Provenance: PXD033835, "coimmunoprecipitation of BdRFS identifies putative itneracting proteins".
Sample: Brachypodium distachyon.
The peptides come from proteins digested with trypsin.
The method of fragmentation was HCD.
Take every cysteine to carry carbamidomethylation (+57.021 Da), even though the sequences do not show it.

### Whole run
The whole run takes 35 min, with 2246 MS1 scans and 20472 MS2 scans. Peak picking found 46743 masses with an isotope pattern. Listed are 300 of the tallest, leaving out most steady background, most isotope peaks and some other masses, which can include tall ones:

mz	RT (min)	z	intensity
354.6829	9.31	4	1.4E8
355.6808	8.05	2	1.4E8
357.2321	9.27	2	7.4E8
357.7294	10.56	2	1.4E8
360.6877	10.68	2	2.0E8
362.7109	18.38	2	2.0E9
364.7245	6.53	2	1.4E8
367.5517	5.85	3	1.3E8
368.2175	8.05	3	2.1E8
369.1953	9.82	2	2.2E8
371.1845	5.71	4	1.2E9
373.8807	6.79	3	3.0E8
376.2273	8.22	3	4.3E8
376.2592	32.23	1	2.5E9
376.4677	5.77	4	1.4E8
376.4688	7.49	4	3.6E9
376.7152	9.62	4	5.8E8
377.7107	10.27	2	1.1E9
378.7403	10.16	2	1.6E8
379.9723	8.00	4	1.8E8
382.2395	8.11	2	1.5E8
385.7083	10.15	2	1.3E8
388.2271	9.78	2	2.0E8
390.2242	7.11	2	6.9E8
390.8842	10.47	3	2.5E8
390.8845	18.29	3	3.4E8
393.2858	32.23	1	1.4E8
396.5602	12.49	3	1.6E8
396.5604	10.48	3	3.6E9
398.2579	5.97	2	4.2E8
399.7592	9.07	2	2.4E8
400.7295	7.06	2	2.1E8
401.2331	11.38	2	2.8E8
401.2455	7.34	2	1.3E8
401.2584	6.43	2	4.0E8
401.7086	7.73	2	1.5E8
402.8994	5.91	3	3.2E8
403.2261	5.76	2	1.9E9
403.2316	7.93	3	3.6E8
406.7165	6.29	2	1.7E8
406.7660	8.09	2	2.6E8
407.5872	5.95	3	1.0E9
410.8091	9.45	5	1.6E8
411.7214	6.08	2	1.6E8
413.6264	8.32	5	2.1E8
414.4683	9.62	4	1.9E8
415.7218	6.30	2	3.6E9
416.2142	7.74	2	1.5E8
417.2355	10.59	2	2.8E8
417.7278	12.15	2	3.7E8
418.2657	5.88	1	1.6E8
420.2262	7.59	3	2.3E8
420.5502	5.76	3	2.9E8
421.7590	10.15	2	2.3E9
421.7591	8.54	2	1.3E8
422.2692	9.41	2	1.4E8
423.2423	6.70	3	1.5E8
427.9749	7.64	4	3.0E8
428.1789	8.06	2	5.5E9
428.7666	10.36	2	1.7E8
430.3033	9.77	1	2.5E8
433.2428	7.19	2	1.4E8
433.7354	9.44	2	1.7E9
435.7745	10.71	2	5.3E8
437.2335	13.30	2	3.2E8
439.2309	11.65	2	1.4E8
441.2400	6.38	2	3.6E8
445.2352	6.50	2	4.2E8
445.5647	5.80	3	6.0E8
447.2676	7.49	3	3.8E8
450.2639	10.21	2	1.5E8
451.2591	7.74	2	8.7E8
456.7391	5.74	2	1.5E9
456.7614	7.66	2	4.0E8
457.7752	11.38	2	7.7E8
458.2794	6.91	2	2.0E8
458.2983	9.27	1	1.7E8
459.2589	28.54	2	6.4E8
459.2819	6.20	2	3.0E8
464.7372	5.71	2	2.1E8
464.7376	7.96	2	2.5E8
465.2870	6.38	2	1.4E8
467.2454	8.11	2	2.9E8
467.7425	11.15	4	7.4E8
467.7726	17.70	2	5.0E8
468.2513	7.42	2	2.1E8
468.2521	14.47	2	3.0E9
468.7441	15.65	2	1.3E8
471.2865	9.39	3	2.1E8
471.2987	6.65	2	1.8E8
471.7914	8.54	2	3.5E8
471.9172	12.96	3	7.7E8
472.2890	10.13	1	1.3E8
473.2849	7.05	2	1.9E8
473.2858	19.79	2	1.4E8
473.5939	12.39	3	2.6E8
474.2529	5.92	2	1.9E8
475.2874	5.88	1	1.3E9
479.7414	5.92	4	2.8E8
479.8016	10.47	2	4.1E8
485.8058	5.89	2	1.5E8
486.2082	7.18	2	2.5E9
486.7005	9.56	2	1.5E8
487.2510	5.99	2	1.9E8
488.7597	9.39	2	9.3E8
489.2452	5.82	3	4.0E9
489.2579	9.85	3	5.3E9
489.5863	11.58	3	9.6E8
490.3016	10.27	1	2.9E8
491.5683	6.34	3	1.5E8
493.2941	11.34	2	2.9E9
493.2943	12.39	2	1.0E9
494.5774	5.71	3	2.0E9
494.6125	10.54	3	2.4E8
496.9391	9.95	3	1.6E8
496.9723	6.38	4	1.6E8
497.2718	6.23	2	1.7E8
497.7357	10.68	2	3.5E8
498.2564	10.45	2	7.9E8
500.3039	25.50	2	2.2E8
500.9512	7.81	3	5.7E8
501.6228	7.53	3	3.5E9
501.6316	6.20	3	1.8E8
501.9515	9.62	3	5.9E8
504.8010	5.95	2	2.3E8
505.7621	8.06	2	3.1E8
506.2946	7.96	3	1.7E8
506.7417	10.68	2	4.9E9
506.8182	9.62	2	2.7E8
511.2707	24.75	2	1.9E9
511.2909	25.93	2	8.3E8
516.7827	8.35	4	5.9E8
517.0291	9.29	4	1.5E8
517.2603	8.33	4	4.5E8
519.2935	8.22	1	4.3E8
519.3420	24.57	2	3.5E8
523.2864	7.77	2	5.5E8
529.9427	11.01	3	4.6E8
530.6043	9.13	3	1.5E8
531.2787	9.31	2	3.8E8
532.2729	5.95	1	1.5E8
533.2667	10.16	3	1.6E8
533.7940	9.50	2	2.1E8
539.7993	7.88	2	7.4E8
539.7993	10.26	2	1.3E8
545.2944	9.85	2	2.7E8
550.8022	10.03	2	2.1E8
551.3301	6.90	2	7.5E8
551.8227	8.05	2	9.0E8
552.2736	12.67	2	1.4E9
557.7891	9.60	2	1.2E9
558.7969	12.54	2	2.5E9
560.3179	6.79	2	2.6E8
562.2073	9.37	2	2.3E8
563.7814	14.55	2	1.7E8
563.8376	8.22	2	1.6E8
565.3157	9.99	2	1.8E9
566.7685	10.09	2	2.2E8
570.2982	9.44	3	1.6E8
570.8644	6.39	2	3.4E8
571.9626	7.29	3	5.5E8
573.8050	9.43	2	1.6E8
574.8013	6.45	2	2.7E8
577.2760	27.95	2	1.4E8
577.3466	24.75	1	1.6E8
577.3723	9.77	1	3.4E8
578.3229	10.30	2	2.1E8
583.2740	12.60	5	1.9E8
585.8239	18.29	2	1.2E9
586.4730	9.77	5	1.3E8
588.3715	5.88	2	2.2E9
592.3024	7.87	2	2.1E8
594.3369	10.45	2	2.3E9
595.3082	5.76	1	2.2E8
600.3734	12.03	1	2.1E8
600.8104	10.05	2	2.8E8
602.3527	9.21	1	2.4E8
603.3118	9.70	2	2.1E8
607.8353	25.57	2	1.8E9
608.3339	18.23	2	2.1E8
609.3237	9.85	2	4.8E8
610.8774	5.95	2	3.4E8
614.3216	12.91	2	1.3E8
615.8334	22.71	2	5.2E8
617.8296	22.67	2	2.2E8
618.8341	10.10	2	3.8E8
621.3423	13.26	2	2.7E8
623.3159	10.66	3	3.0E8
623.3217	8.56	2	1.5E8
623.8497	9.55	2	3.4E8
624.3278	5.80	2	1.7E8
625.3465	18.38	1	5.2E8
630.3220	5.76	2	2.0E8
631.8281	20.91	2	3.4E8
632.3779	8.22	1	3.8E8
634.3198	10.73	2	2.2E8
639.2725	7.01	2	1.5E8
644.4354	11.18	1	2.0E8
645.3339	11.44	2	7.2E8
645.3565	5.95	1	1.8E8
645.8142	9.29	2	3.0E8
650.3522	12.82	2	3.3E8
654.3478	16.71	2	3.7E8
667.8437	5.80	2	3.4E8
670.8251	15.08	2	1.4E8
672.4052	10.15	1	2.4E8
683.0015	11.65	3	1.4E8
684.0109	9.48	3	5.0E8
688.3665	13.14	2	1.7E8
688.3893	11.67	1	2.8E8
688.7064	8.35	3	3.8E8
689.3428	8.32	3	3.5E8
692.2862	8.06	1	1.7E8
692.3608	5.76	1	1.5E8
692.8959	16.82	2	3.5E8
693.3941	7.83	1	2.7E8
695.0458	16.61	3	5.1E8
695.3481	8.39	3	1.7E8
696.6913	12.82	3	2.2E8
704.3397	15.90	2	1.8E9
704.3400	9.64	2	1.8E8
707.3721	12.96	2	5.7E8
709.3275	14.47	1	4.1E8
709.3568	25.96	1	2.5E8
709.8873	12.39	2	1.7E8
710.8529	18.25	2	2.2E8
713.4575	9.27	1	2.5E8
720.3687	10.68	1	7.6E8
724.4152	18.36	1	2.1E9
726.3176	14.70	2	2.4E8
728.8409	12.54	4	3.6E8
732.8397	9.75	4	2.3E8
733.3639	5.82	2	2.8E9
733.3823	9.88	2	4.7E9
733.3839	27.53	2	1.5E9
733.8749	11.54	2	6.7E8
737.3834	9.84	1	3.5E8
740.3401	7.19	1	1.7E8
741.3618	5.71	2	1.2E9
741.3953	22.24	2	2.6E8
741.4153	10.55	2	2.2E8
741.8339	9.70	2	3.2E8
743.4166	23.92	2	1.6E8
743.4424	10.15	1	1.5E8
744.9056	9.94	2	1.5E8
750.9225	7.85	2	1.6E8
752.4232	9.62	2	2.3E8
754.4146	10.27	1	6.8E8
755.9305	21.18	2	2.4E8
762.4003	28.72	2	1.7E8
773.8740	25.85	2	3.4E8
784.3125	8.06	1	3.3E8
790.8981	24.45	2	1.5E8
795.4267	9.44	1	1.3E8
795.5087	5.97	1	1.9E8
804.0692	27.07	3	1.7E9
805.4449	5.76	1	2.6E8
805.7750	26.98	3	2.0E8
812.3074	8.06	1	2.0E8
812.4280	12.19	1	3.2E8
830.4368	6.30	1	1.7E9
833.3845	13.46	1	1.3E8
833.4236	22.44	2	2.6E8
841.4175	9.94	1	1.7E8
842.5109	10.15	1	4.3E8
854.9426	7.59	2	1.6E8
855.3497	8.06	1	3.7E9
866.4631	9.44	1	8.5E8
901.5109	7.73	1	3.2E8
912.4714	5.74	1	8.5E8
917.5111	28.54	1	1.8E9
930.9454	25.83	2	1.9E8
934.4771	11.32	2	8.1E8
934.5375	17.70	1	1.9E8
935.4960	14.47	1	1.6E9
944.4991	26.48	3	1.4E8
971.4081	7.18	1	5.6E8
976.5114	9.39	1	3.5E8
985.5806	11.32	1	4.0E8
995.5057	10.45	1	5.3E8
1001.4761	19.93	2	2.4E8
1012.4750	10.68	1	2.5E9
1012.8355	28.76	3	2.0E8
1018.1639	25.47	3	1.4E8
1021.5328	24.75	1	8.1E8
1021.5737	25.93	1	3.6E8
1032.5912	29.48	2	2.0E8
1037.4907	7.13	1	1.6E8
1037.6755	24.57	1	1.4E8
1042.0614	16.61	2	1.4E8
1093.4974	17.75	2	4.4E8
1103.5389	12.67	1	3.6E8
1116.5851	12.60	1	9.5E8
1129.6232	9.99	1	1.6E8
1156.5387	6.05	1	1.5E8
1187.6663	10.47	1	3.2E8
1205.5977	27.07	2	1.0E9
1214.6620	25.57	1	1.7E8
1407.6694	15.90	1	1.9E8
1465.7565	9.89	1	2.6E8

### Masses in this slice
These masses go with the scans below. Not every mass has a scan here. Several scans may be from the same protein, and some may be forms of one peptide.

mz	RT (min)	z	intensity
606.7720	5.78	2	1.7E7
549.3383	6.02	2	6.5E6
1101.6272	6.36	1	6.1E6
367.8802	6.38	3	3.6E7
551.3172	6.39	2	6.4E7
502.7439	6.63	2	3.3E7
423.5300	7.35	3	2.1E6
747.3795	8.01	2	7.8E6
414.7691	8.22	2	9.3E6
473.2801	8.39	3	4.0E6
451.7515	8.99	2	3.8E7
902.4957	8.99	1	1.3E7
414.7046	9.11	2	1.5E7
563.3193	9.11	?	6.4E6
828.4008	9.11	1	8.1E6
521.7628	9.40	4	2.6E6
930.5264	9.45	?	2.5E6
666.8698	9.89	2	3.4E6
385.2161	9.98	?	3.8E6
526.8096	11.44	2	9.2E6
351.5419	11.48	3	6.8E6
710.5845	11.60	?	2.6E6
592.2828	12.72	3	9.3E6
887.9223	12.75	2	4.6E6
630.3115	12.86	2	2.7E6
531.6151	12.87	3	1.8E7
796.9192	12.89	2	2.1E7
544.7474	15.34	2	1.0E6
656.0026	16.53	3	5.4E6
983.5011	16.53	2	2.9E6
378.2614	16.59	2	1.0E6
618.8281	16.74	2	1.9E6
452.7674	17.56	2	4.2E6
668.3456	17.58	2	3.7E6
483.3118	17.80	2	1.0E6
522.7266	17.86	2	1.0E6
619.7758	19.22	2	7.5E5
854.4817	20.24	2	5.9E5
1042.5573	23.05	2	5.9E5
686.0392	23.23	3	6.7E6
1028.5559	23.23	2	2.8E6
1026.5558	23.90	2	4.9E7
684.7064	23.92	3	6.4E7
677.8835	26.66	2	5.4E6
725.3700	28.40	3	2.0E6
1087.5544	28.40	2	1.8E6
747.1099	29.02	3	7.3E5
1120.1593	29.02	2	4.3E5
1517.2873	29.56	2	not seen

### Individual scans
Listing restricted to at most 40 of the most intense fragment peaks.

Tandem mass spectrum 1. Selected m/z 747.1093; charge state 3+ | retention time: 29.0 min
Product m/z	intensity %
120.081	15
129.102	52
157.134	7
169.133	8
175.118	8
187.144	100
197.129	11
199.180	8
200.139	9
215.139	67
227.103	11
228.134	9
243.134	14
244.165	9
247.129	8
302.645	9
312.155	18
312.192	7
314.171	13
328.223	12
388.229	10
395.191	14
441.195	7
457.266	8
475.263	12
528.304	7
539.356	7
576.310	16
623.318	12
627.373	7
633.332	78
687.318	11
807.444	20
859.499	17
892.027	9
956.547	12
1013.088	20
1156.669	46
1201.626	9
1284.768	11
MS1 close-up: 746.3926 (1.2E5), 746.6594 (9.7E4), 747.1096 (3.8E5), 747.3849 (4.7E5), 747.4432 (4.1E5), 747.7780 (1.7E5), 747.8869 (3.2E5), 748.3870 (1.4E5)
Peak identities: y1 175.118 | y4 388.229 | y5 475.263 | y6 576.310 | y7 633.332 | y9 859.499 | y12 1156.669 | y13 1284.768 | y18++ 892.027 | y19++ 956.547 | y20++ 1013.088 | b2 215.139 | b3 328.223 | b4 457.266 | b5 528.304 | b6 627.373 | b2-H2O 197.129 | a2 187.144 | internal-VQ-CO 200.139 | internal-VQ 228.134 | internal-LE 243.134 | internal-LEA 314.171
First choice: TLLEAVQSIKPTVLIGTSGVGR [99%]
Protein: Malic enzyme (LOC100833074, I1HL52)

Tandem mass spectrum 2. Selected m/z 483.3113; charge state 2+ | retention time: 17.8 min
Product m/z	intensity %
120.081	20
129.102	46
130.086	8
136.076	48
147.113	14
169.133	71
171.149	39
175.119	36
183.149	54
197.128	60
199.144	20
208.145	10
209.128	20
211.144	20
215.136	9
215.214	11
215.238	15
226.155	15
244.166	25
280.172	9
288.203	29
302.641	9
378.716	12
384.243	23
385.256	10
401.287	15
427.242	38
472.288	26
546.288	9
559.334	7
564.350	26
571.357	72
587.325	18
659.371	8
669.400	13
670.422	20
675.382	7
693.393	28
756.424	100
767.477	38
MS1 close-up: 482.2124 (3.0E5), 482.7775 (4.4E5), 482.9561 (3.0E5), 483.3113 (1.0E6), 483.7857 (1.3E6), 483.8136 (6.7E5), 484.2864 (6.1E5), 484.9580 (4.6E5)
Peak identities: y1 175.119 | y2 288.203 | y3 385.256 | y4 472.288 | y5 571.357 | y6 670.422 | y7 767.477 | y7++ 384.243 | b2 199.144 | a2 171.149
First choice: VVPVVSPLR [99%]
Protein: non-reducing end alpha-L-arabinofuranosidase (LOC100837928, I1INQ8)

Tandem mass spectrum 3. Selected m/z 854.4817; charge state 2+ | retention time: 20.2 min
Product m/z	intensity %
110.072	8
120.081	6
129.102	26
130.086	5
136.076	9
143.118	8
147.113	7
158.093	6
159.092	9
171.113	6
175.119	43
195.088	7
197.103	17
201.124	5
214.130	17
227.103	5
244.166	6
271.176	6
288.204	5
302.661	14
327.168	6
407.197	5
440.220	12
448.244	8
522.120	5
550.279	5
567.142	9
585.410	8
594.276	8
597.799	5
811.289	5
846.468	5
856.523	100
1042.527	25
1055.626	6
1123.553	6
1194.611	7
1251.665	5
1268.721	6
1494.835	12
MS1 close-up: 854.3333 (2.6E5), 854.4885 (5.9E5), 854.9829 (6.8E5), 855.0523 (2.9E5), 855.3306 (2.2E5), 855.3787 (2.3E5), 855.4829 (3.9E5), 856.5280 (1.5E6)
Peak identities: y1 175.119 | y2 288.204 | y5 585.410 | y10 1055.626 | y12 1268.721 | y14 1494.835 | b2 214.130 | b4 440.220 | b11 1123.553 | b12++ 597.799 | y1-NH3 158.093 | y2-NH3 271.176 | b2-NH3 197.103
First choice: GRPENVAAAQEALLLR [90%]
Protein: Fructose-bisphosphate aldolase (LOC100836194, I1IN47)

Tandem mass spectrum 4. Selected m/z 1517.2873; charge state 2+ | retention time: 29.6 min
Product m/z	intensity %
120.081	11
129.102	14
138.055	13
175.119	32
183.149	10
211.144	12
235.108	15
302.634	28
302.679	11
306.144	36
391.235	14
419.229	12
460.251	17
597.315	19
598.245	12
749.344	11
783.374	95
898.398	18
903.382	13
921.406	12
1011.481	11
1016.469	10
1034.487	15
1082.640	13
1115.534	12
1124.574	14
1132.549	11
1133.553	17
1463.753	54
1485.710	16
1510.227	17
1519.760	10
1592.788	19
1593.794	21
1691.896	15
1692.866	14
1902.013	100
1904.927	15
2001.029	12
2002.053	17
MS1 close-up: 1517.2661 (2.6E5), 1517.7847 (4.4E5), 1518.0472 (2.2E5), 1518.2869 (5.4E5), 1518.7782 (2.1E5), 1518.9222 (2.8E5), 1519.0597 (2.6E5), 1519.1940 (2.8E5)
Peak identities: y1 175.119 | y4 460.251 | y5 597.315 | y7 783.374 | y8 898.398 | y9 1011.481 | y10 1124.574 | y13 1463.753 | y14 1592.788 | y17 1902.013 | b2 235.108 | b3 306.144 | b4 419.229 | b7 749.344 | b11 1132.549 | b9-NH3 903.382 | b10-NH3 1016.469 | b11-NH3 1115.534 | a4 391.235 | internal-PI-CO 183.149 | internal-PI 211.144 | y14 isotope 1593.794
First choice: YAAISQDNGLVPIVEPEILLDGEHGIDR [99%]
Protein: Fructose-bisphosphate aldolase (LOC100836194, I1IN47)

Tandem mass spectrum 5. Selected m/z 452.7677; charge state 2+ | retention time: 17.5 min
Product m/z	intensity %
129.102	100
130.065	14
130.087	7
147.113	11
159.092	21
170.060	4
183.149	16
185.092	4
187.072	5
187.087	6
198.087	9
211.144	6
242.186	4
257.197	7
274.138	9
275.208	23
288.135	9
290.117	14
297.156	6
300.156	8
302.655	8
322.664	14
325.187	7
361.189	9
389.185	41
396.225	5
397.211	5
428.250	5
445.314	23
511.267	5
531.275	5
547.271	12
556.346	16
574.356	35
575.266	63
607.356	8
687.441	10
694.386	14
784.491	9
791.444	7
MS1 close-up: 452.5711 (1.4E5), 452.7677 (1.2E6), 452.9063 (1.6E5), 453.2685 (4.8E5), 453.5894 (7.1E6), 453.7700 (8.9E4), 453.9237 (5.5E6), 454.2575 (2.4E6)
Peak identities: y5 607.356 | y6 694.386 | y7 791.444 | y7++ 396.225 | b2 211.144 | a2 183.149
First choice: IPSTIFAR [60%]
Protein: RRM domain-containing protein (LOC100835994, I1J161), if the peptide is right

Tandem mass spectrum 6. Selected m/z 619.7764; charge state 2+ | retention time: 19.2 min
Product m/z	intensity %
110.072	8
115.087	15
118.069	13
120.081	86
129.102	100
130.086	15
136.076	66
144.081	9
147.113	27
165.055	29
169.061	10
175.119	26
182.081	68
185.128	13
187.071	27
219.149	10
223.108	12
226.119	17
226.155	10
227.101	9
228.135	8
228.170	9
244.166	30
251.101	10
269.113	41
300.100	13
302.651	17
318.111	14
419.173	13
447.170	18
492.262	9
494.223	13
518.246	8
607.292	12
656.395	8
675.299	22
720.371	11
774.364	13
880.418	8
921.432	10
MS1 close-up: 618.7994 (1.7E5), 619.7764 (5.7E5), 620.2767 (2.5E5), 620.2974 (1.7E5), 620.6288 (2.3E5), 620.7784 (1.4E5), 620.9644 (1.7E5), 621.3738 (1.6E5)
Peak identities: y1 182.081 | y2 269.113 | y5 675.299 | y6 774.364 | y7 921.432 | b2 187.071 | b3 318.111 | y2-H2O 251.101 | b2-H2O 169.061 | b3-H2O 300.100 | b4-H2O 447.170 | internal-VK 228.170 | internal-KN(+0.98)YS 494.223 | imm. F 120.081 | imm. Y 136.076
First choice: EGMFVKN(+0.98)YSY [95%]
Protein: Fructose-bisphosphate aldolase (LOC100836194, I1IN47)

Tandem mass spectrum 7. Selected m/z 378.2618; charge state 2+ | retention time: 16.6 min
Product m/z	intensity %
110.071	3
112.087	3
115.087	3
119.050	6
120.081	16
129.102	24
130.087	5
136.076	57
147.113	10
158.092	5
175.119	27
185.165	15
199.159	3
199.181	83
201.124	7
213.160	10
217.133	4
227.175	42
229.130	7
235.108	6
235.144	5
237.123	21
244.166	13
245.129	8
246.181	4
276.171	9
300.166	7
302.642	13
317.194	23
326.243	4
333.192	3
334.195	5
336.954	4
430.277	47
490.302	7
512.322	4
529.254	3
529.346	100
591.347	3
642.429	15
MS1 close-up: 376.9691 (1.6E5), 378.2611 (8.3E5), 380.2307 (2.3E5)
Peak identities: y1 175.119 | y3 317.194 | y4 430.277 | y5 529.346 | y6 642.429 | b2 227.175 | b3 326.243 | y1-NH3 158.092 | y2-NH3 229.130 | y3-NH3 300.166 | y5-NH3 512.322 | a2 199.181 | internal-LV-CO 185.165 | internal-LV 213.160 | imm. R-NH3 112.087
First choice: LLVLAAR [95%]
Protein: CCT-theta (LOC100831080, I1IKX0)

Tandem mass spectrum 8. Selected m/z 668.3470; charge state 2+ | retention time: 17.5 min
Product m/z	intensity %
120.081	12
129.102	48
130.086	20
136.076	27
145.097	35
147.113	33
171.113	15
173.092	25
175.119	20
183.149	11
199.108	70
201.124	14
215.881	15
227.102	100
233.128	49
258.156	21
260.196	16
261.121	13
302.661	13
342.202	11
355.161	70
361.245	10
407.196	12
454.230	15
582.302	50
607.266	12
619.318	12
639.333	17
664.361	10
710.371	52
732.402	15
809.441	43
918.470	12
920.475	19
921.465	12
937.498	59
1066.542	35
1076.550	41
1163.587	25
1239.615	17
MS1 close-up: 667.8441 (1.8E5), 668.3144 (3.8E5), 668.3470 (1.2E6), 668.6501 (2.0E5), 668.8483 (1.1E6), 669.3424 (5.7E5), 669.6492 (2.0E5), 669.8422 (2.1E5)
Peak identities: y1 147.113 | y2 260.196 | y3 361.245 | y5 639.333 | y6 710.371 | y7 809.441 | y8 937.498 | y9 1066.542 | y10 1163.587 | y10++ 582.302 | b2 173.092 | y1-H2O 129.102 | y1-NH3 130.086 | y8-NH3 920.475 | a2 145.097 | internal-VA 171.113 | internal-TP 199.108 | internal-PE 227.102 | internal-PEQ 355.161 | internal-PEQV 454.230 | imm. Y 136.076
First choice: ATPEQVAS(+27.99)YTLK [85%]
Protein: Fructose-bisphosphate aldolase (LOC100836194, I1IN47)

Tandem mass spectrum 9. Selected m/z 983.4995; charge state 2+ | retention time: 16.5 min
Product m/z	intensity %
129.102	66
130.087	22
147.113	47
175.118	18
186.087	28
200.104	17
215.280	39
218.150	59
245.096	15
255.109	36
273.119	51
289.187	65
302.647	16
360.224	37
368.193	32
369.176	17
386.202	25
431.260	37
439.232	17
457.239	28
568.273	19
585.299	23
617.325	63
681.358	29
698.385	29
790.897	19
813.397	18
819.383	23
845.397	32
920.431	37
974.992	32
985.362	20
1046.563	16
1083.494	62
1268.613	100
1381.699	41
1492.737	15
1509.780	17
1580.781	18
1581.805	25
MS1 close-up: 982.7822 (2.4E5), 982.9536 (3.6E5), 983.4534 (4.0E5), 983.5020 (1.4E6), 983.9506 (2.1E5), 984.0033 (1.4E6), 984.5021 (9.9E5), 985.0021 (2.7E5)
Peak identities: y1 147.113 | y2 218.150 | y3 289.187 | y4 360.224 | y5 431.260 | y7 617.325 | y9 819.383 | y10 920.431 | y11 1083.494 | y13 1268.613 | y14 1381.699 | y16 1580.781 | y16++ 790.897 | b2 186.087 | b3 273.119 | b4 386.202 | b5 457.239 | b6 585.299 | b7 698.385 | b10 1046.563 | y1-H2O 129.102 | y1-NH3 130.087 | y15-NH3 1492.737 | b3-H2O 255.109 | b4-H2O 368.193 | b4-NH3 369.176 | b5-H2O 439.232 | b6-NH3 568.273 | b7-NH3 681.358 | precursor-NH3++ 974.992 | internal-AQ 200.104
First choice: ANSLAQLGKYTSDGEAAAAK [99%]
Protein: Fructose-bisphosphate aldolase (LOC100836194, I1IN47)

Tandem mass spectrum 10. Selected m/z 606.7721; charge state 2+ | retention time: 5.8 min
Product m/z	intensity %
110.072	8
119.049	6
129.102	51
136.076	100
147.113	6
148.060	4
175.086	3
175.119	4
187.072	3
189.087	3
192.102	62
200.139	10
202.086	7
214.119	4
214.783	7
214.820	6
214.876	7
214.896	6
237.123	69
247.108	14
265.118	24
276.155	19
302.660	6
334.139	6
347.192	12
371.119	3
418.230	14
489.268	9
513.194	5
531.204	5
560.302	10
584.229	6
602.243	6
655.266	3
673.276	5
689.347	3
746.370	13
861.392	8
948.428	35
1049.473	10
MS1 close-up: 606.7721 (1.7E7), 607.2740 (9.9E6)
Peak identities: y1 148.060 | y2 276.155 | y3 347.192 | y4 418.230 | y5 489.268 | y6 560.302 | y7 689.347 | y8 746.370 | y9 861.392 | y10 948.428 | y11 1049.473 | b2 265.118 | b2-H2O 247.108 | b3-H2O 334.139 | a2 237.123 | internal-GE 187.072 | internal-TS 189.087 | internal-AK 200.139 | internal-AAA 214.119 | imm. Y 136.076
First choice: YTSDGEAAAAKE [99%]
Protein: Fructose-bisphosphate aldolase (LOC100836194, I1IN47)

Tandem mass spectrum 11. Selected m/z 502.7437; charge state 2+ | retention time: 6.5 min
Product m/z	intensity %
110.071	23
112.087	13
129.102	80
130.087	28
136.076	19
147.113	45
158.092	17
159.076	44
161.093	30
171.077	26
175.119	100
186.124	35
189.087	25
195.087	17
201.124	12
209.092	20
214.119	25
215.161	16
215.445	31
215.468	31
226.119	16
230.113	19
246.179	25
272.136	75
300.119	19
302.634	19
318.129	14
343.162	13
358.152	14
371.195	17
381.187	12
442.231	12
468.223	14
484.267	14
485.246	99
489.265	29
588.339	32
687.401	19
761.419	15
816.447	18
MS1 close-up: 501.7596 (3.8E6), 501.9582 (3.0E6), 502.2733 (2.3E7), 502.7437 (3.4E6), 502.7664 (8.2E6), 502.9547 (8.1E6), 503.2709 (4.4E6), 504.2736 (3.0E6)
Peak identities: nothing assigned
First choice: unknown

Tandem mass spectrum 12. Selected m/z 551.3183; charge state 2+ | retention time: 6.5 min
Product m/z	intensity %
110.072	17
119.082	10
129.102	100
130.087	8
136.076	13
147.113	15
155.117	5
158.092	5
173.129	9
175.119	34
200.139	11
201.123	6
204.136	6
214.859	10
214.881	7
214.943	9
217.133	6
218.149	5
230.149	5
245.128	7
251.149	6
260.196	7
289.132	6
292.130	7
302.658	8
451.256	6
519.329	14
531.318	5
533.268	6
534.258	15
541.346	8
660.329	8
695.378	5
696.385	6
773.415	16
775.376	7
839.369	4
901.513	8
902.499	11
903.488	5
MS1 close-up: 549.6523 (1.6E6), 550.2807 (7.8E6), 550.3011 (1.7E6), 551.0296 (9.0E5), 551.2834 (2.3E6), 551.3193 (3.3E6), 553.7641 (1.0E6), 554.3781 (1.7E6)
Peak identities: y1 147.113 | y2 204.136 | y9 902.499 | b2 200.139 | y1-H2O 129.102 | y1-NH3 130.087
First choice: AKAN(+0.98)SLAQLGK [30%]; AKANSLAQ(+0.98)LGK [25%]; VTKLEDQLR [10%]
Protein: Fructose-bisphosphate aldolase (LOC100836194, I1IN47), if the peptide is right

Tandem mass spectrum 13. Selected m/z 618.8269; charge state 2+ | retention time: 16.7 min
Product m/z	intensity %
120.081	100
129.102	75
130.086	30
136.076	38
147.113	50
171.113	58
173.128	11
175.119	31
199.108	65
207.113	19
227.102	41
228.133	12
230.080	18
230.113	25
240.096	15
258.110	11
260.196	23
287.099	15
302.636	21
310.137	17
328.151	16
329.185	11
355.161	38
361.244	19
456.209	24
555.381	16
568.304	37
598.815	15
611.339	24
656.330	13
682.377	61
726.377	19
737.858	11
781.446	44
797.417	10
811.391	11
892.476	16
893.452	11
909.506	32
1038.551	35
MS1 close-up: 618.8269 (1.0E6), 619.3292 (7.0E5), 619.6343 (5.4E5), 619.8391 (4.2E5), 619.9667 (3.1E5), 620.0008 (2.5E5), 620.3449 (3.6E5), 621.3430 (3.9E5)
Compared with scan 8, this peptide measures about 99.04 Da lighter. The peaks in common include that scan's y1, y2 and y3. Moved by the same mass: that scan's y6 to 611.339 (y5 here).
Peak identities: y1 147.113 | y2 260.196 | y3 361.244 | y5 611.339 | y6 682.377 | y7 781.446 | y8 909.506 | y9 1038.551 | y10++ 568.304 | b2 199.108 | b3 328.151 | b4 456.209 | y1-H2O 129.102 | y1-NH3 130.086 | y8-NH3 892.476 | b3-H2O 310.137 | a2 171.113 | internal-PE 227.102 | internal-QV 228.133 | internal-EQ-CO 230.113 | internal-EQ-H2O 240.096 | internal-EQ 258.110 | internal-PEQ 355.161 | imm. Y 136.076
First choice: TPEQVASYTLK [99%]
Protein: Fructose-bisphosphate aldolase (LOC100836194, I1IN47)

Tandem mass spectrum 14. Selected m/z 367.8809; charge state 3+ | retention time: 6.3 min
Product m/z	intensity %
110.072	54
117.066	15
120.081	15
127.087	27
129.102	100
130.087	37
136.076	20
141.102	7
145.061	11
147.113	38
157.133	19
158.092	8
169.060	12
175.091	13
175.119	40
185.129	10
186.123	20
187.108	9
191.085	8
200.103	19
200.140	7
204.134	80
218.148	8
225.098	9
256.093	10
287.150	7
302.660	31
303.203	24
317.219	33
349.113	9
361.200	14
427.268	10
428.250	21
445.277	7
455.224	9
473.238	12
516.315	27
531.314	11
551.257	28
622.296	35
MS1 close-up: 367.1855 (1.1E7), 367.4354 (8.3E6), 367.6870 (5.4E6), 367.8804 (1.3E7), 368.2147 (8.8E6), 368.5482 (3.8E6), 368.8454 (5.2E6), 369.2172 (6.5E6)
Peak identities: y1 147.113 | y2 204.134 | y3 317.219 | y4 445.277 | y5 516.315 | b2 200.140 | b5 473.238 | y1-H2O 129.102 | y1-NH3 130.087 | y2-H2O 186.123 | y2-NH3 187.108 | y4-H2O 427.268 | y4-NH3 428.250 | b3-H2O++ 127.087 | b5-H2O 455.224
First choice: AKAN(+0.98)SLAQLGK [95%]
Protein: Fructose-bisphosphate aldolase (LOC100836194, I1IN47)

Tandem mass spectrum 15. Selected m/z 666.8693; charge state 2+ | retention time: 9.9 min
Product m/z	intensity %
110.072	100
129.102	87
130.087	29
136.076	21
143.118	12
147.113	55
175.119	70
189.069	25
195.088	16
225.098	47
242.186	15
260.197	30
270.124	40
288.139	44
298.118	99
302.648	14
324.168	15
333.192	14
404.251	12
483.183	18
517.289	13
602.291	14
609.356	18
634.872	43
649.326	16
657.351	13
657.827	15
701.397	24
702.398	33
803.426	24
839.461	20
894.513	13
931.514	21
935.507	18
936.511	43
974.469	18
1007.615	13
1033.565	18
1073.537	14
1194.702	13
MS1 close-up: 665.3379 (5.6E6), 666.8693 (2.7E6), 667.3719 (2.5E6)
Peak identities: y1 147.113 | y2 260.197 | y4 404.251 | y8 803.426 | y9 931.514 | b2 189.069 | b3 288.139 | y1-H2O 129.102 | y1-NH3 130.087 | y2-H2O 242.186 | b3-H2O 270.124
First choice: GMVLKNDAVGSIK selected as M+1 [60%]
Protein: CCT-theta (LOC100831080, I1IKX0), if the peptide is right

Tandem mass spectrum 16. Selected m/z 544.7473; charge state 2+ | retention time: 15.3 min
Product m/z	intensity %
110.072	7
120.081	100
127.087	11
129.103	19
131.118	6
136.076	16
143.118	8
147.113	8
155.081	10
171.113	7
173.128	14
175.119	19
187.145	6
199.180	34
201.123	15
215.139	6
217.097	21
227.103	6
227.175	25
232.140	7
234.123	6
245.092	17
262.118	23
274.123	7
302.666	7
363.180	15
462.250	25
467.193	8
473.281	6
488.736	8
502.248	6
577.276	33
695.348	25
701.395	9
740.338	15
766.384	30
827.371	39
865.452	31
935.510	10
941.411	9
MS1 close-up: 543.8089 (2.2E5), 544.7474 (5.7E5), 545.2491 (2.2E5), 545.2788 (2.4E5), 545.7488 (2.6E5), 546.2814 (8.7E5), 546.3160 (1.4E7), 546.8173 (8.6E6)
Peak identities: y1 175.119 | y2 232.140 | y3 363.180 | y4 462.250 | y5 577.276 | y6 740.338 | y7 827.371 | y8 941.411 | b2 262.118 | b2-NH3 245.092 | a2 234.123 | imm. F 120.081 | imm. Y 136.076
First choice: FNSYDVMGR [99%]
Protein: RRM domain-containing protein (LOC100835994, I1J161)

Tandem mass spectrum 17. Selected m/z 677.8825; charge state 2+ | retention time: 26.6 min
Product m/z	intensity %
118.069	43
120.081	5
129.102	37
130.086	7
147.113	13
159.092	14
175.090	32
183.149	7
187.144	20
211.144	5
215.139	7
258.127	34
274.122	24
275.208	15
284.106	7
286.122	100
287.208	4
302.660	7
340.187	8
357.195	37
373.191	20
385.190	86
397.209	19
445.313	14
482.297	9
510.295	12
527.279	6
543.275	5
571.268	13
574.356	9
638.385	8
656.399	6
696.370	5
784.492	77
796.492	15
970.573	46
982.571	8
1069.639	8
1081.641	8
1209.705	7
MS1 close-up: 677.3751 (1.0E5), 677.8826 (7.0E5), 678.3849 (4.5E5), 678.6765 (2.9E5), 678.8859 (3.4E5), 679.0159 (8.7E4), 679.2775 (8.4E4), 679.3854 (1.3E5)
Peak identities: y1 147.113 | y2 275.208 | y4 445.313 | y5 574.356 | y7 784.492 | y1-H2O 129.102 | y1-NH3 130.086
First choice: RDADLPLEGLKK [70%]
Protein: Uncharacterized protein (BRADI_4g31206v3, A0A0Q3EVP4), if the peptide is right

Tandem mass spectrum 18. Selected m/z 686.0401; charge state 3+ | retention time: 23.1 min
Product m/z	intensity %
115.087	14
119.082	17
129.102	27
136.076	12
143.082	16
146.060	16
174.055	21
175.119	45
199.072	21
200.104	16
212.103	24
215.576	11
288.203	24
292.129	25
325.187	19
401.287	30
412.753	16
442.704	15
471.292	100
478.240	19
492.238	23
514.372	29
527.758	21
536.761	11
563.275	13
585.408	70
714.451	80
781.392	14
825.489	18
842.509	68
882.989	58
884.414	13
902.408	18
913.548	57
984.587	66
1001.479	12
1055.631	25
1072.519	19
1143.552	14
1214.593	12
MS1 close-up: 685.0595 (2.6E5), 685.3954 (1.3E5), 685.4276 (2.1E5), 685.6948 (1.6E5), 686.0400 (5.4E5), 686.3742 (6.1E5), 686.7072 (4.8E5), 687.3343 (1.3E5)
Relative to scan 3, the neutral mass is about 348.15 Da heavier. Shared peaks include that scan's y1, y2 and y5.
Peak identities: y1 175.119 | y2 288.203 | y3 401.287 | y4 514.372 | y5 585.408 | y6 714.451 | y7 842.509 | y8 913.548 | y9 984.587 | y17++ 882.989 | b2 292.129 | b8 902.408 | b9 1001.479 | b10 1072.519 | b10++ 536.761 | b11 1143.552 | b12 1214.593 | y7-NH3 825.489 | y7-H2O++ 412.753 | b8-H2O++ 442.704 | b9-H2O++ 492.238 | b10-H2O++ 527.758 | b11-H2O++ 563.275 | internal-AA-CO 115.087 | internal-AA 143.082 | internal-AQ 200.104
First choice: TW(+3.99)GGRPENVAAAQEALLLR [90%]
Protein: Fructose-bisphosphate aldolase (LOC100836194, I1IN47)

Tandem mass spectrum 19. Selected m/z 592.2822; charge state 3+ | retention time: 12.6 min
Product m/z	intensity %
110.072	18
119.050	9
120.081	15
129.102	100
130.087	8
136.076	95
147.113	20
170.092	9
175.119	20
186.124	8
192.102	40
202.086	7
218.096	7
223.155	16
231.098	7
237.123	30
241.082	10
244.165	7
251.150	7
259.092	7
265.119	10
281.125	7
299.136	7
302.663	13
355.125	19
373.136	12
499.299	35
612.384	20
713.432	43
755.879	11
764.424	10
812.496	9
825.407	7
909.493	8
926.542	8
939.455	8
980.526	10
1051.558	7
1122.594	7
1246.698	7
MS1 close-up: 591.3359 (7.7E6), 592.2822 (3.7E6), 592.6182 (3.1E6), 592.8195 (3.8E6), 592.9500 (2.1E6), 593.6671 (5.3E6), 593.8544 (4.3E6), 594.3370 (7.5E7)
Compared with scan 10, the neutral mass is about 562.30 Da heavier. Shared peaks include scan 10's b2. Shifted by that mass: scan 10's y3 to 909.493 (y8 here), y4 to 980.526 (y9 here), y5 to 1051.558 (y10 here), y6 to 1122.594 (y11 here).
Peak identities: y1 147.113 | y8 909.493 | y9 980.526 | y10 1051.558 | y11 1122.594 | y15++ 755.879 | b2 265.119 | y1-H2O 129.102 | y1-NH3 130.087 | a2 237.123 | internal-DGEA 373.136 | imm. F 120.081 | imm. Y 136.076
First choice: YTSDGEAAAAKEGMFVK [90%]
Protein: Fructose-bisphosphate aldolase (LOC100836194, I1IN47)

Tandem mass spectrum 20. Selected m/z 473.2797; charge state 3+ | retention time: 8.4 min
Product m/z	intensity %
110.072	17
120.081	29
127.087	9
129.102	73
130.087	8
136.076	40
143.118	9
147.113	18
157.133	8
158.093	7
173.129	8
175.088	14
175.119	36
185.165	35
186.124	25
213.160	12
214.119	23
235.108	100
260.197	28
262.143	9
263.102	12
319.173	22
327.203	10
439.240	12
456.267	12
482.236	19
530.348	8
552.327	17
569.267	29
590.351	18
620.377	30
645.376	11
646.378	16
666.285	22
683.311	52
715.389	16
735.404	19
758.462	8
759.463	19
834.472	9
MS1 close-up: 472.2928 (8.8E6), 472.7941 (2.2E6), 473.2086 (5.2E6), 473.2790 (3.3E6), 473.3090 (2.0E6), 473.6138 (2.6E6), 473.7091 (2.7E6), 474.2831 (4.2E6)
Peak identities: y1 147.113 | y2 262.143 | y5 590.351 | b4 439.240 | b5 552.327 | b6 715.389 | y1-H2O 129.102 | y1-NH3 130.087 | imm. Y 136.076
First choice: RPQGLYISLKDK [99%]
Protein: Malic enzyme (LOC100833074, I1HL52)

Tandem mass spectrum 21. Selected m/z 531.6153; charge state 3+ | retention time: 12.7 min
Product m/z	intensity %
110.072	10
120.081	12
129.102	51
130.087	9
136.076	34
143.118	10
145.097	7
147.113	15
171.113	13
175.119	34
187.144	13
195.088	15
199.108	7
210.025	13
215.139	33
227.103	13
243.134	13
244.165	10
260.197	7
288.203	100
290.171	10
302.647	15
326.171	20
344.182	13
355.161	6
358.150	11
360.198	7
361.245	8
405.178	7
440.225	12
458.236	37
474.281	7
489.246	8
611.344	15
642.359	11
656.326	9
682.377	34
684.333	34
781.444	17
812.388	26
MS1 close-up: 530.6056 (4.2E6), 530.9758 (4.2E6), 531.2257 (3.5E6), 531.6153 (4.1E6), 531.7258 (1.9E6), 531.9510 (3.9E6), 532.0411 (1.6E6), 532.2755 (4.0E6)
Against scan 13, this peptide measures about 356.18 Da heavier. The peaks in common include scan 13's y1, y2, y3, y5, y6 and y7. Shifted by that mass: scan 13's b3 to 684.333 (b6 here), b4 to 812.388 (b7 here).
Peak identities: y1 147.113 | y2 260.197 | y3 361.245 | y5 611.344 | y6 682.377 | y7 781.444 | b4 458.236 | b6 684.333 | b7 812.388 | y1-H2O 129.102 | y1-NH3 130.087 | b4-H2O 440.225 | internal-PEQ 355.161 | imm. Y 136.076
First choice: ERATPEQVASYTLK [99%]
Protein: Fructose-bisphosphate aldolase (LOC100836194, I1IN47)

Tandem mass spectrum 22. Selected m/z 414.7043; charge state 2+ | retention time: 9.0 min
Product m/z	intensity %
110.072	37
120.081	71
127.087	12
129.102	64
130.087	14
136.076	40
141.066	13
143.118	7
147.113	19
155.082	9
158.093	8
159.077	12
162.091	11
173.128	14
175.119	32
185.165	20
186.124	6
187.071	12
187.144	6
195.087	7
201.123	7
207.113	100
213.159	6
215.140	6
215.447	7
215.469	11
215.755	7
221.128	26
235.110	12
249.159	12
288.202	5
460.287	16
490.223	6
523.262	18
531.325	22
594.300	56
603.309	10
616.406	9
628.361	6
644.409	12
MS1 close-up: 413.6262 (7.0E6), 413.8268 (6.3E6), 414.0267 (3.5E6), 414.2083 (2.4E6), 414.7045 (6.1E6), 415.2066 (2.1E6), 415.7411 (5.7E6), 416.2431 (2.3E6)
Peak identities: y1 175.119 | y4 523.262 | y5 594.300 | b2 235.110 | y1-NH3 158.093 | a2 207.113 | imm. F 120.081
First choice: SFASNFR [85%]
Protein: Large ribosomal subunit protein bL20c (rpl20, B3TN72)

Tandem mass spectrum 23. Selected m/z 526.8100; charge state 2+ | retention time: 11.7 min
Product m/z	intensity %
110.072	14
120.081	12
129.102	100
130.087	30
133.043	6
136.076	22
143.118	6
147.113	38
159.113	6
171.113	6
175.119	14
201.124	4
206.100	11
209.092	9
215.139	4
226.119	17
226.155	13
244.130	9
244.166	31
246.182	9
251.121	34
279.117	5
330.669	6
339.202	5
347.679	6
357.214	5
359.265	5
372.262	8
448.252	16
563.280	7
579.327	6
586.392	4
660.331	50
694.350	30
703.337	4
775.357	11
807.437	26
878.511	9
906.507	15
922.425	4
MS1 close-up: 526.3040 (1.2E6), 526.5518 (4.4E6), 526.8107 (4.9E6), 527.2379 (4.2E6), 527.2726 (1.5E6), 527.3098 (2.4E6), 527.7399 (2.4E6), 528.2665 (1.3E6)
Peak identities: y1 147.113 | y2 246.182 | y3 359.265 | b5 579.327 | b6 694.350 | b6++ 347.679 | b7 807.437 | b8 906.507 | y1-H2O 129.102 | y1-NH3 130.087 | a8 878.511
First choice: LPRPDDLVK [98%]
Protein: Malic enzyme (LOC100833074, I1HL52)
Likely interfering peptide: MFDPDVSSR, charge 2, m/z 527.24; its peaks: y1 175.119 | b2 279.117 | y4 448.252 | y5 563.280 | y6 660.331 | y7 775.357 | y8 922.425

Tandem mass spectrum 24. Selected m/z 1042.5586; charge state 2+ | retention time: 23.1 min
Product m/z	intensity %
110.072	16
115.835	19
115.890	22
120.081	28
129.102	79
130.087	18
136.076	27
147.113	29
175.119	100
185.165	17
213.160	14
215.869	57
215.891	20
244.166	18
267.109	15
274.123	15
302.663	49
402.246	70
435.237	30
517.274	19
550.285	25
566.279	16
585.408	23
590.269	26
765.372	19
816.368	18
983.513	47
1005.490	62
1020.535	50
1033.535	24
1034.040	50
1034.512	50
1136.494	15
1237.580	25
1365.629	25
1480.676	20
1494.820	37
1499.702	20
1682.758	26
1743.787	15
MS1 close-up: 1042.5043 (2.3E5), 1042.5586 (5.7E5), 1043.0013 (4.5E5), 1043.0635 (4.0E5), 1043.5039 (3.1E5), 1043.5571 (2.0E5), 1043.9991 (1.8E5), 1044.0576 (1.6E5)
Peak identities: y1 175.119 | y5 585.408 | y14 1494.820 | b5 590.269 | b7 816.368 | b14 1499.702 | y18-NH3++ 983.513 | precursor-H2O++ 1033.535 | precursor-NH3++ 1034.040
First choice: TW(+31.99)GGRPENVAAAQEALLLR [35%]
Protein: Fructose-bisphosphate aldolase (LOC100836194, I1IN47), if the peptide is right

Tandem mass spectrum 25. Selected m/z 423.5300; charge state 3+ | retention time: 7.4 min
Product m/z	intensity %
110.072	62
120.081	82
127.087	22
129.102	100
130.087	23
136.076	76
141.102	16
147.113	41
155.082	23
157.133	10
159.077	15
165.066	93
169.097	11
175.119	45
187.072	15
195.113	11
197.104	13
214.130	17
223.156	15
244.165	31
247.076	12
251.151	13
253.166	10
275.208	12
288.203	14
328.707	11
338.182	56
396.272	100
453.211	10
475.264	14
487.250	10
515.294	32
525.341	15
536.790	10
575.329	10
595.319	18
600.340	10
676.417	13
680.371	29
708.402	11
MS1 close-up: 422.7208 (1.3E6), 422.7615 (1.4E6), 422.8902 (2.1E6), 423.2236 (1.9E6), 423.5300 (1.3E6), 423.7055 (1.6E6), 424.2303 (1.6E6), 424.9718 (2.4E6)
Peak identities: y1 147.113 | y4 515.294 | b2 155.082 | y1-H2O 129.102 | y1-NH3 130.087 | a2 127.087 | imm. F 120.081 | imm. Y 136.076
First choice: GPFECYPDRK [90%]
Protein: beta-galactosidase (LOC100839496, I1HVA3)

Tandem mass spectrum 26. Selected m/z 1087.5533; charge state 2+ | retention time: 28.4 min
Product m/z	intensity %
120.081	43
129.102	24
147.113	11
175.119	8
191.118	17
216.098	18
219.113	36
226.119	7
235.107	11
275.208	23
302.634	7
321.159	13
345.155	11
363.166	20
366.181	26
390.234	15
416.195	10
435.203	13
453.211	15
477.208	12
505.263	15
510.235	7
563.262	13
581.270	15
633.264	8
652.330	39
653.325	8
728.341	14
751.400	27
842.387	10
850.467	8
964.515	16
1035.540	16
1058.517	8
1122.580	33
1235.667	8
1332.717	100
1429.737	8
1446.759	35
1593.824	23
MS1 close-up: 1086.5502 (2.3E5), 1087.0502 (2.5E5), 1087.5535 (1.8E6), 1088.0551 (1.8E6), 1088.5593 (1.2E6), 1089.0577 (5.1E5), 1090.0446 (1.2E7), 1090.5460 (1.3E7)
Peak identities: y1 147.113 | y2 275.208 | y3 390.234 | y4 505.263 | y5 652.330 | y6 751.400 | y7 850.467 | y8 964.515 | y9 1035.540 | y10 1122.580 | y11 1235.667 | y12 1332.717 | y13 1446.759 | y14 1593.824 | b2 219.113 | b3 366.181 | b4 453.211 | b5 581.270 | b6 728.341 | b7 842.387 | y1-H2O 129.102 | y13-NH3 1429.737 | b4-H2O 435.203 | b5-H2O 563.262 | a2 191.118 | internal-SQ 216.098 | internal-FS 235.107 | internal-FSQ-H2O 345.155 | internal-FSQ 363.166 | internal-SQFN 477.208 | internal-FFSQ 510.235 | imm. F 120.081
First choice: AFFSQFNPISANVVFDDKK [99%]
Protein: RRM domain-containing protein (LOC100835994, I1J161)

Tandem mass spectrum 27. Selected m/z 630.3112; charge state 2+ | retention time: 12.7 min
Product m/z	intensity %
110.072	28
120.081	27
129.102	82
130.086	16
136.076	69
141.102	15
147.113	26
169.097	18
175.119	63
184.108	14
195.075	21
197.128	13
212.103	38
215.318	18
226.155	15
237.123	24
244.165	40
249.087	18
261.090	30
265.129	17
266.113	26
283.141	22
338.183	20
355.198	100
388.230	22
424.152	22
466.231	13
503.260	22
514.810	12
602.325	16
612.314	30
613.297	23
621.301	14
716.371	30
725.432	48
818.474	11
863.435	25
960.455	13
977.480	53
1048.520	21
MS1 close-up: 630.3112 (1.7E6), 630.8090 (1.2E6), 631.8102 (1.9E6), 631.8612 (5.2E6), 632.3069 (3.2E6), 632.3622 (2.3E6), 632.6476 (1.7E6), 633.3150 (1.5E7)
Peak identities: y1 175.119 | y3 388.230 | y4 503.260 | y5 602.325 | y6 716.371 | y7 863.435 | y8 977.480 | y9 1048.520 | b2 212.103 | b3 283.141 | y8-NH3 960.455 | b2-NH3 195.075 | b3-H2O 265.129 | b3-NH3 266.113 | a2 184.108 | precursor-H2O++ 621.301 | imm. F 120.081
First choice: NPANFNVDNVR [99%]
Protein: CCT-theta (LOC100831080, I1IKX0)

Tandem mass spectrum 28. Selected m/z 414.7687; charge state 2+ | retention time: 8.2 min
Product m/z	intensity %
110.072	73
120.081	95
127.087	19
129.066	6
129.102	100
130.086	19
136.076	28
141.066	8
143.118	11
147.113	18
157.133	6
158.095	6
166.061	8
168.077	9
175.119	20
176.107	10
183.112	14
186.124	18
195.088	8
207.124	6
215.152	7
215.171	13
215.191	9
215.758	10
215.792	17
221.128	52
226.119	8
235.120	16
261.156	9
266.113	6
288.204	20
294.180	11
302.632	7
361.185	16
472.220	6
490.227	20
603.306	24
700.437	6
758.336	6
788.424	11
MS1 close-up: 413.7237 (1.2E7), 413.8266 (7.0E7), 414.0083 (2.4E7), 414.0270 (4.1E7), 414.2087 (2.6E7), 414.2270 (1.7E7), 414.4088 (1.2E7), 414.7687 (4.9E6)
Peak identities: nothing assigned
First choice: no confident match

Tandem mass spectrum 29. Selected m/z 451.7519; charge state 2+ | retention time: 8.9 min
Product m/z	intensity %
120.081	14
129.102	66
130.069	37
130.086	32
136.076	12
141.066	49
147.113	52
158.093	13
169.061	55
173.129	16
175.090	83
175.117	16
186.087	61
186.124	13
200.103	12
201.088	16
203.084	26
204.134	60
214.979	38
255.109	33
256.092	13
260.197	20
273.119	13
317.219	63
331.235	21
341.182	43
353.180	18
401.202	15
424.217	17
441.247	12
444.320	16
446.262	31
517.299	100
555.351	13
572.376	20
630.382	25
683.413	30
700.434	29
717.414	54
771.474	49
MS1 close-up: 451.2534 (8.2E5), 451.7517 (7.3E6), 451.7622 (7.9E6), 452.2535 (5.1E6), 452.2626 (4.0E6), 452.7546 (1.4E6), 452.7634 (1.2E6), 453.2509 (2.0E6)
Against scan 14, this peptide measures about 199.13 Da lighter. Recurring here: scan 14's y1, y2 and y3.
Peak identities: y1 147.113 | y2 204.134 | y3 317.219 | y4 446.262 | y5 517.299 | y6 630.382 | y7 717.414 | b2 186.087 | b3 273.119 | y1-H2O 129.102 | y1-NH3 130.086 | y2-H2O 186.124 | b2-NH3 169.061 | b3-H2O 255.109 | b3-NH3 256.092 | a2 158.093 | internal-AQ(+0.98) 201.088 | internal-SLAQ(+0.98) 401.202
First choice: ANSLAQ(+0.98)LGK [99%]
Protein: Fructose-bisphosphate aldolase (LOC100836194, I1IN47)

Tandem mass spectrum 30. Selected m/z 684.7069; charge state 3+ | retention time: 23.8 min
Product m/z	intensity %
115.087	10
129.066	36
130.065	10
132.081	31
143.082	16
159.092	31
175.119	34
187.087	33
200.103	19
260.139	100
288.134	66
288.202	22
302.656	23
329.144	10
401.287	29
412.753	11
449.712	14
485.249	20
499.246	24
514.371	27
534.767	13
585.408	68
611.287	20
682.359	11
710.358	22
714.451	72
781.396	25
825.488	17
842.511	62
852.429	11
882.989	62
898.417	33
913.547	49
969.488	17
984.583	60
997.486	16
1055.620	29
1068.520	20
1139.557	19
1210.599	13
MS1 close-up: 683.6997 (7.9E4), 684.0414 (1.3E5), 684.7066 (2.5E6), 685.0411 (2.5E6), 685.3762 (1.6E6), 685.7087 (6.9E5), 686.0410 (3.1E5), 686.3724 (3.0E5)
Relative to scan 18, this peptide measures about 4.00 Da lighter. The peaks in common include that scan's y3, y4, y5, y6, y7, y8, y9 and y17++. Moved by the same mass, divided by the ion's charge: scan 18's b2 to 288.134, b8 to 898.417, b9 to 997.486, b10 to 1068.520, b10++ to 534.767.
Peak identities: y1 175.119 | y2 288.202 | y3 401.287 | y4 514.371 | y5 585.408 | y6 714.451 | y7 842.511 | y8 913.547 | y9 984.583 | y10 1055.620 | y17++ 882.989 | b2 288.134 | b8 898.417 | b8++ 449.712 | b9 997.486 | b9++ 499.246 | b10 1068.520 | b10++ 534.767 | b11 1139.557 | b12 1210.599 | y7-NH3 825.488 | y7-H2O++ 412.753 | a2 260.139 | a9 969.488 | internal-AA-CO 115.087 | internal-AA 143.082 | internal-AQ 200.103 | internal-AQE 329.144 | imm. W 159.092
First choice: TWGGRPENVAAAQEALLLR [99%]
Protein: Fructose-bisphosphate aldolase (LOC100836194, I1IN47)

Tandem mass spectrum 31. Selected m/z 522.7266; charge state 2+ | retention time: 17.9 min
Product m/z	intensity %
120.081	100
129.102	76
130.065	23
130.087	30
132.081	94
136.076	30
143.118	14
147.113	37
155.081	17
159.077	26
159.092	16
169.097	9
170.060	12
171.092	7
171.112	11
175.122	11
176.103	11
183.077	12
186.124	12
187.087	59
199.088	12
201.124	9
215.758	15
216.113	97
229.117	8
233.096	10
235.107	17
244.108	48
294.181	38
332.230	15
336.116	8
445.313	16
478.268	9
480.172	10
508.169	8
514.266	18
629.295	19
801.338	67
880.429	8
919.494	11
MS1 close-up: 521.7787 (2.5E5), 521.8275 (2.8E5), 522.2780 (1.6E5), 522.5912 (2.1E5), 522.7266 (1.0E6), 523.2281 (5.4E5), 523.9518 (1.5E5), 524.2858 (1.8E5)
Peak identities: y1 147.113 | y2 294.181 | y4 514.266 | y5 629.295 | y7 801.338 | b2 244.108 | y1-H2O 129.102 | y1-NH3 130.087 | a2 216.113 | internal-DGY 336.116 | imm. F 120.081 | imm. Y 136.076 | imm. W 159.092
First choice: GWGDDGYFK [99%]
Protein: Peptidase C1A papain C-terminal domain-containing protein (LOC100830781, A0A0Q3N9J3)

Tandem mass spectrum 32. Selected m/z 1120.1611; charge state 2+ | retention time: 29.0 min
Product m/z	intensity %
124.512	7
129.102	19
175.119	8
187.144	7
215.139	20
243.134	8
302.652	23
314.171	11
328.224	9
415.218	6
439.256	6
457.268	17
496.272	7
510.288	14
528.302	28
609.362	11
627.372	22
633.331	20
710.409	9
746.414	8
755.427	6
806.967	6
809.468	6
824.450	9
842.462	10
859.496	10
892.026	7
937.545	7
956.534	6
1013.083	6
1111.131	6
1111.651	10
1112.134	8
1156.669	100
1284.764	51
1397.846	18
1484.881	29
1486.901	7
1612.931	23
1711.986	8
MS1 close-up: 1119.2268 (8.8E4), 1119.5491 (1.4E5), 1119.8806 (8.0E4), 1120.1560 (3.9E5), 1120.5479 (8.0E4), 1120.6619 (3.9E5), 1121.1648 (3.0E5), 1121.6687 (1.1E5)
The same neutral mass as scan 1, at another charge and at about the same time. The peaks in common include that scan's b6, y1, y7, y9, y12, y13, y18++ and y20++.
Peak identities: y1 175.119 | y7 633.331 | y8 746.414 | y9 859.496 | y12 1156.669 | y13 1284.764 | y14 1397.846 | y15 1484.881 | y16 1612.931 | y16++ 806.967 | y17 1711.986 | y18++ 892.026 | y20++ 1013.083 | b2 215.139 | b3 328.224 | b4 457.268 | b5 528.302 | b6 627.372 | b7 755.427 | b8 842.462 | b4-H2O 439.256 | b5-H2O 510.288 | b6-H2O 609.362 | b8-H2O 824.450 | b9-H2O 937.545 | a2 187.144 | precursor-NH3++ 1111.651 | internal-LE 243.134 | internal-LEA 314.171
First choice: TLLEAVQSIKPTVLIGTSGVGR [99%]
Protein: Malic enzyme (LOC100833074, I1HL52)

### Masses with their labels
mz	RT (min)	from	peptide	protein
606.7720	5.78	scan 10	YTSDGEAAAAKE	Fructose-bisphosphate aldolase (I1IN47)
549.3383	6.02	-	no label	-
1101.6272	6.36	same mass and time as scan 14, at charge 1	AKAN(+0.98)SLAQLGK	Fructose-bisphosphate aldolase (I1IN47)
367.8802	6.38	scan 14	AKAN(+0.98)SLAQLGK	Fructose-bisphosphate aldolase (I1IN47)
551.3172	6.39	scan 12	AKAN(+0.98)SLAQLGK (only a guess)	Fructose-bisphosphate aldolase (I1IN47), if the peptide is right
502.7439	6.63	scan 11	no label	-
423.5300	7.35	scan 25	GPFECYPDRK	beta-galactosidase (I1HVA3)
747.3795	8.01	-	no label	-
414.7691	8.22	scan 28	no label	-
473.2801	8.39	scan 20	RPQGLYISLKDK	Malic enzyme (I1HL52)
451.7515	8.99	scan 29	ANSLAQ(+0.98)LGK	Fructose-bisphosphate aldolase (I1IN47)
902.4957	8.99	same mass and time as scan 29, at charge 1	ANSLAQ(+0.98)LGK	Fructose-bisphosphate aldolase (I1IN47)
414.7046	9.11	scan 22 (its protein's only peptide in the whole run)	SFASNFR	rpl20 (rests on one peptide)
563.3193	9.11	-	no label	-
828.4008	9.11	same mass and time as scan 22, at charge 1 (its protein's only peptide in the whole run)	SFASNFR	rpl20 (rests on one peptide)
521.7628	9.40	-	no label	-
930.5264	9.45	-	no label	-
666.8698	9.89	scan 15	GMVLKNDAVGSIK selected as M+1 (uncertain)	CCT-theta (I1IKX0), if the peptide is right
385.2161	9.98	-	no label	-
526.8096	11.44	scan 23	LPRPDDLVK	Malic enzyme (I1HL52)
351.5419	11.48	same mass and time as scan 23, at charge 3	LPRPDDLVK	Malic enzyme (I1HL52)
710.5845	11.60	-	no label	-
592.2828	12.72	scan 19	YTSDGEAAAAKEGMFVK	Fructose-bisphosphate aldolase (I1IN47)
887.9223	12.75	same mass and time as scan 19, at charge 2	YTSDGEAAAAKEGMFVK	Fructose-bisphosphate aldolase (I1IN47)
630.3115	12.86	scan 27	NPANFNVDNVR	CCT-theta (I1IKX0)
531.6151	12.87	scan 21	ERATPEQVASYTLK	Fructose-bisphosphate aldolase (I1IN47)
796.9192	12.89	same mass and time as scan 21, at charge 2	ERATPEQVASYTLK	Fructose-bisphosphate aldolase (I1IN47)
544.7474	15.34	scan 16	FNSYDVMGR	RRM domain-containing protein (I1J161)
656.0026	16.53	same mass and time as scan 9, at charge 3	ANSLAQLGKYTSDGEAAAAK	Fructose-bisphosphate aldolase (I1IN47)
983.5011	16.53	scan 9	ANSLAQLGKYTSDGEAAAAK	Fructose-bisphosphate aldolase (I1IN47)
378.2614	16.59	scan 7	LLVLAAR	CCT-theta (I1IKX0)
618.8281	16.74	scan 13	TPEQVASYTLK	Fructose-bisphosphate aldolase (I1IN47)
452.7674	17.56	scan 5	IPSTIFAR (uncertain)	RRM domain-containing protein (I1J161), if the peptide is right
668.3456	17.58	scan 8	ATPEQVAS(+27.99)YTLK	Fructose-bisphosphate aldolase (I1IN47)
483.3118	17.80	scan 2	VVPVVSPLR	non-reducing end alpha-L-arabinofuranosidase (I1INQ8)
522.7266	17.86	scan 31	GWGDDGYFK	Peptidase C1A papain C-terminal domain-containing protein (A0A0Q3N9J3)
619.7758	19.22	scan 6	EGMFVKN(+0.98)YSY	Fructose-bisphosphate aldolase (I1IN47)
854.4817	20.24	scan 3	GRPENVAAAQEALLLR	Fructose-bisphosphate aldolase (I1IN47)
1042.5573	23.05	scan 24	TW(+31.99)GGRPENVAAAQEALLLR (only a guess)	Fructose-bisphosphate aldolase (I1IN47), if the peptide is right
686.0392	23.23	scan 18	TW(+3.99)GGRPENVAAAQEALLLR	Fructose-bisphosphate aldolase (I1IN47)
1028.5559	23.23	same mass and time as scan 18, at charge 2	TW(+3.99)GGRPENVAAAQEALLLR	Fructose-bisphosphate aldolase (I1IN47)
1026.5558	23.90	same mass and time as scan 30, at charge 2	TWGGRPENVAAAQEALLLR	Fructose-bisphosphate aldolase (I1IN47)
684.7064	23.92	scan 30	TWGGRPENVAAAQEALLLR	Fructose-bisphosphate aldolase (I1IN47)
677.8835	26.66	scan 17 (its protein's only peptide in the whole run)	RDADLPLEGLKK (uncertain)	Uncharacterized protein (A0A0Q3EVP4), if the peptide is right (rests on one peptide)
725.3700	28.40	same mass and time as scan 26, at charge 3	AFFSQFNPISANVVFDDKK	RRM domain-containing protein (I1J161)
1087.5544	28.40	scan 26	AFFSQFNPISANVVFDDKK	RRM domain-containing protein (I1J161)
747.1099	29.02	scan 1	TLLEAVQSIKPTVLIGTSGVGR	Malic enzyme (I1HL52)
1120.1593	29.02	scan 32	TLLEAVQSIKPTVLIGTSGVGR	Malic enzyme (I1HL52)
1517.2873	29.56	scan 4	YAAISQDNGLVPIVEPEILLDGEHGIDR	Fructose-bisphosphate aldolase (I1IN47)

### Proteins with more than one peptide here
- Scans 1, 20, 23 and 32: 3 peptides of Malic enzyme (LOC100833074, I1HL52). These scans cover residues 135-146, 381-402 and 547-555 of its 570 residues.
- Scans 3, 4, 6, 8, 9, 10, 13, 14, 18, 19, 21, 29 and 30: 12 peptides of Fructose-bisphosphate aldolase (LOC100836194, I1IN47). These scans cover residues 201-228, 269-282 and 338-388 of its 388 residues. Scans 12 and 24 may belong here too.
- Scans 7 and 27: 2 peptides of CCT-theta (LOC100831080, I1IKX0). These scans cover residues 86-92 and 197-207 of its 546 residues. Scan 15 may belong here too.
- Scans 16 and 26: 2 peptides of RRM domain-containing protein (LOC100835994, I1J161). These scans cover residues 140-148 and 192-210 of its 286 residues. Scan 5 may belong here too.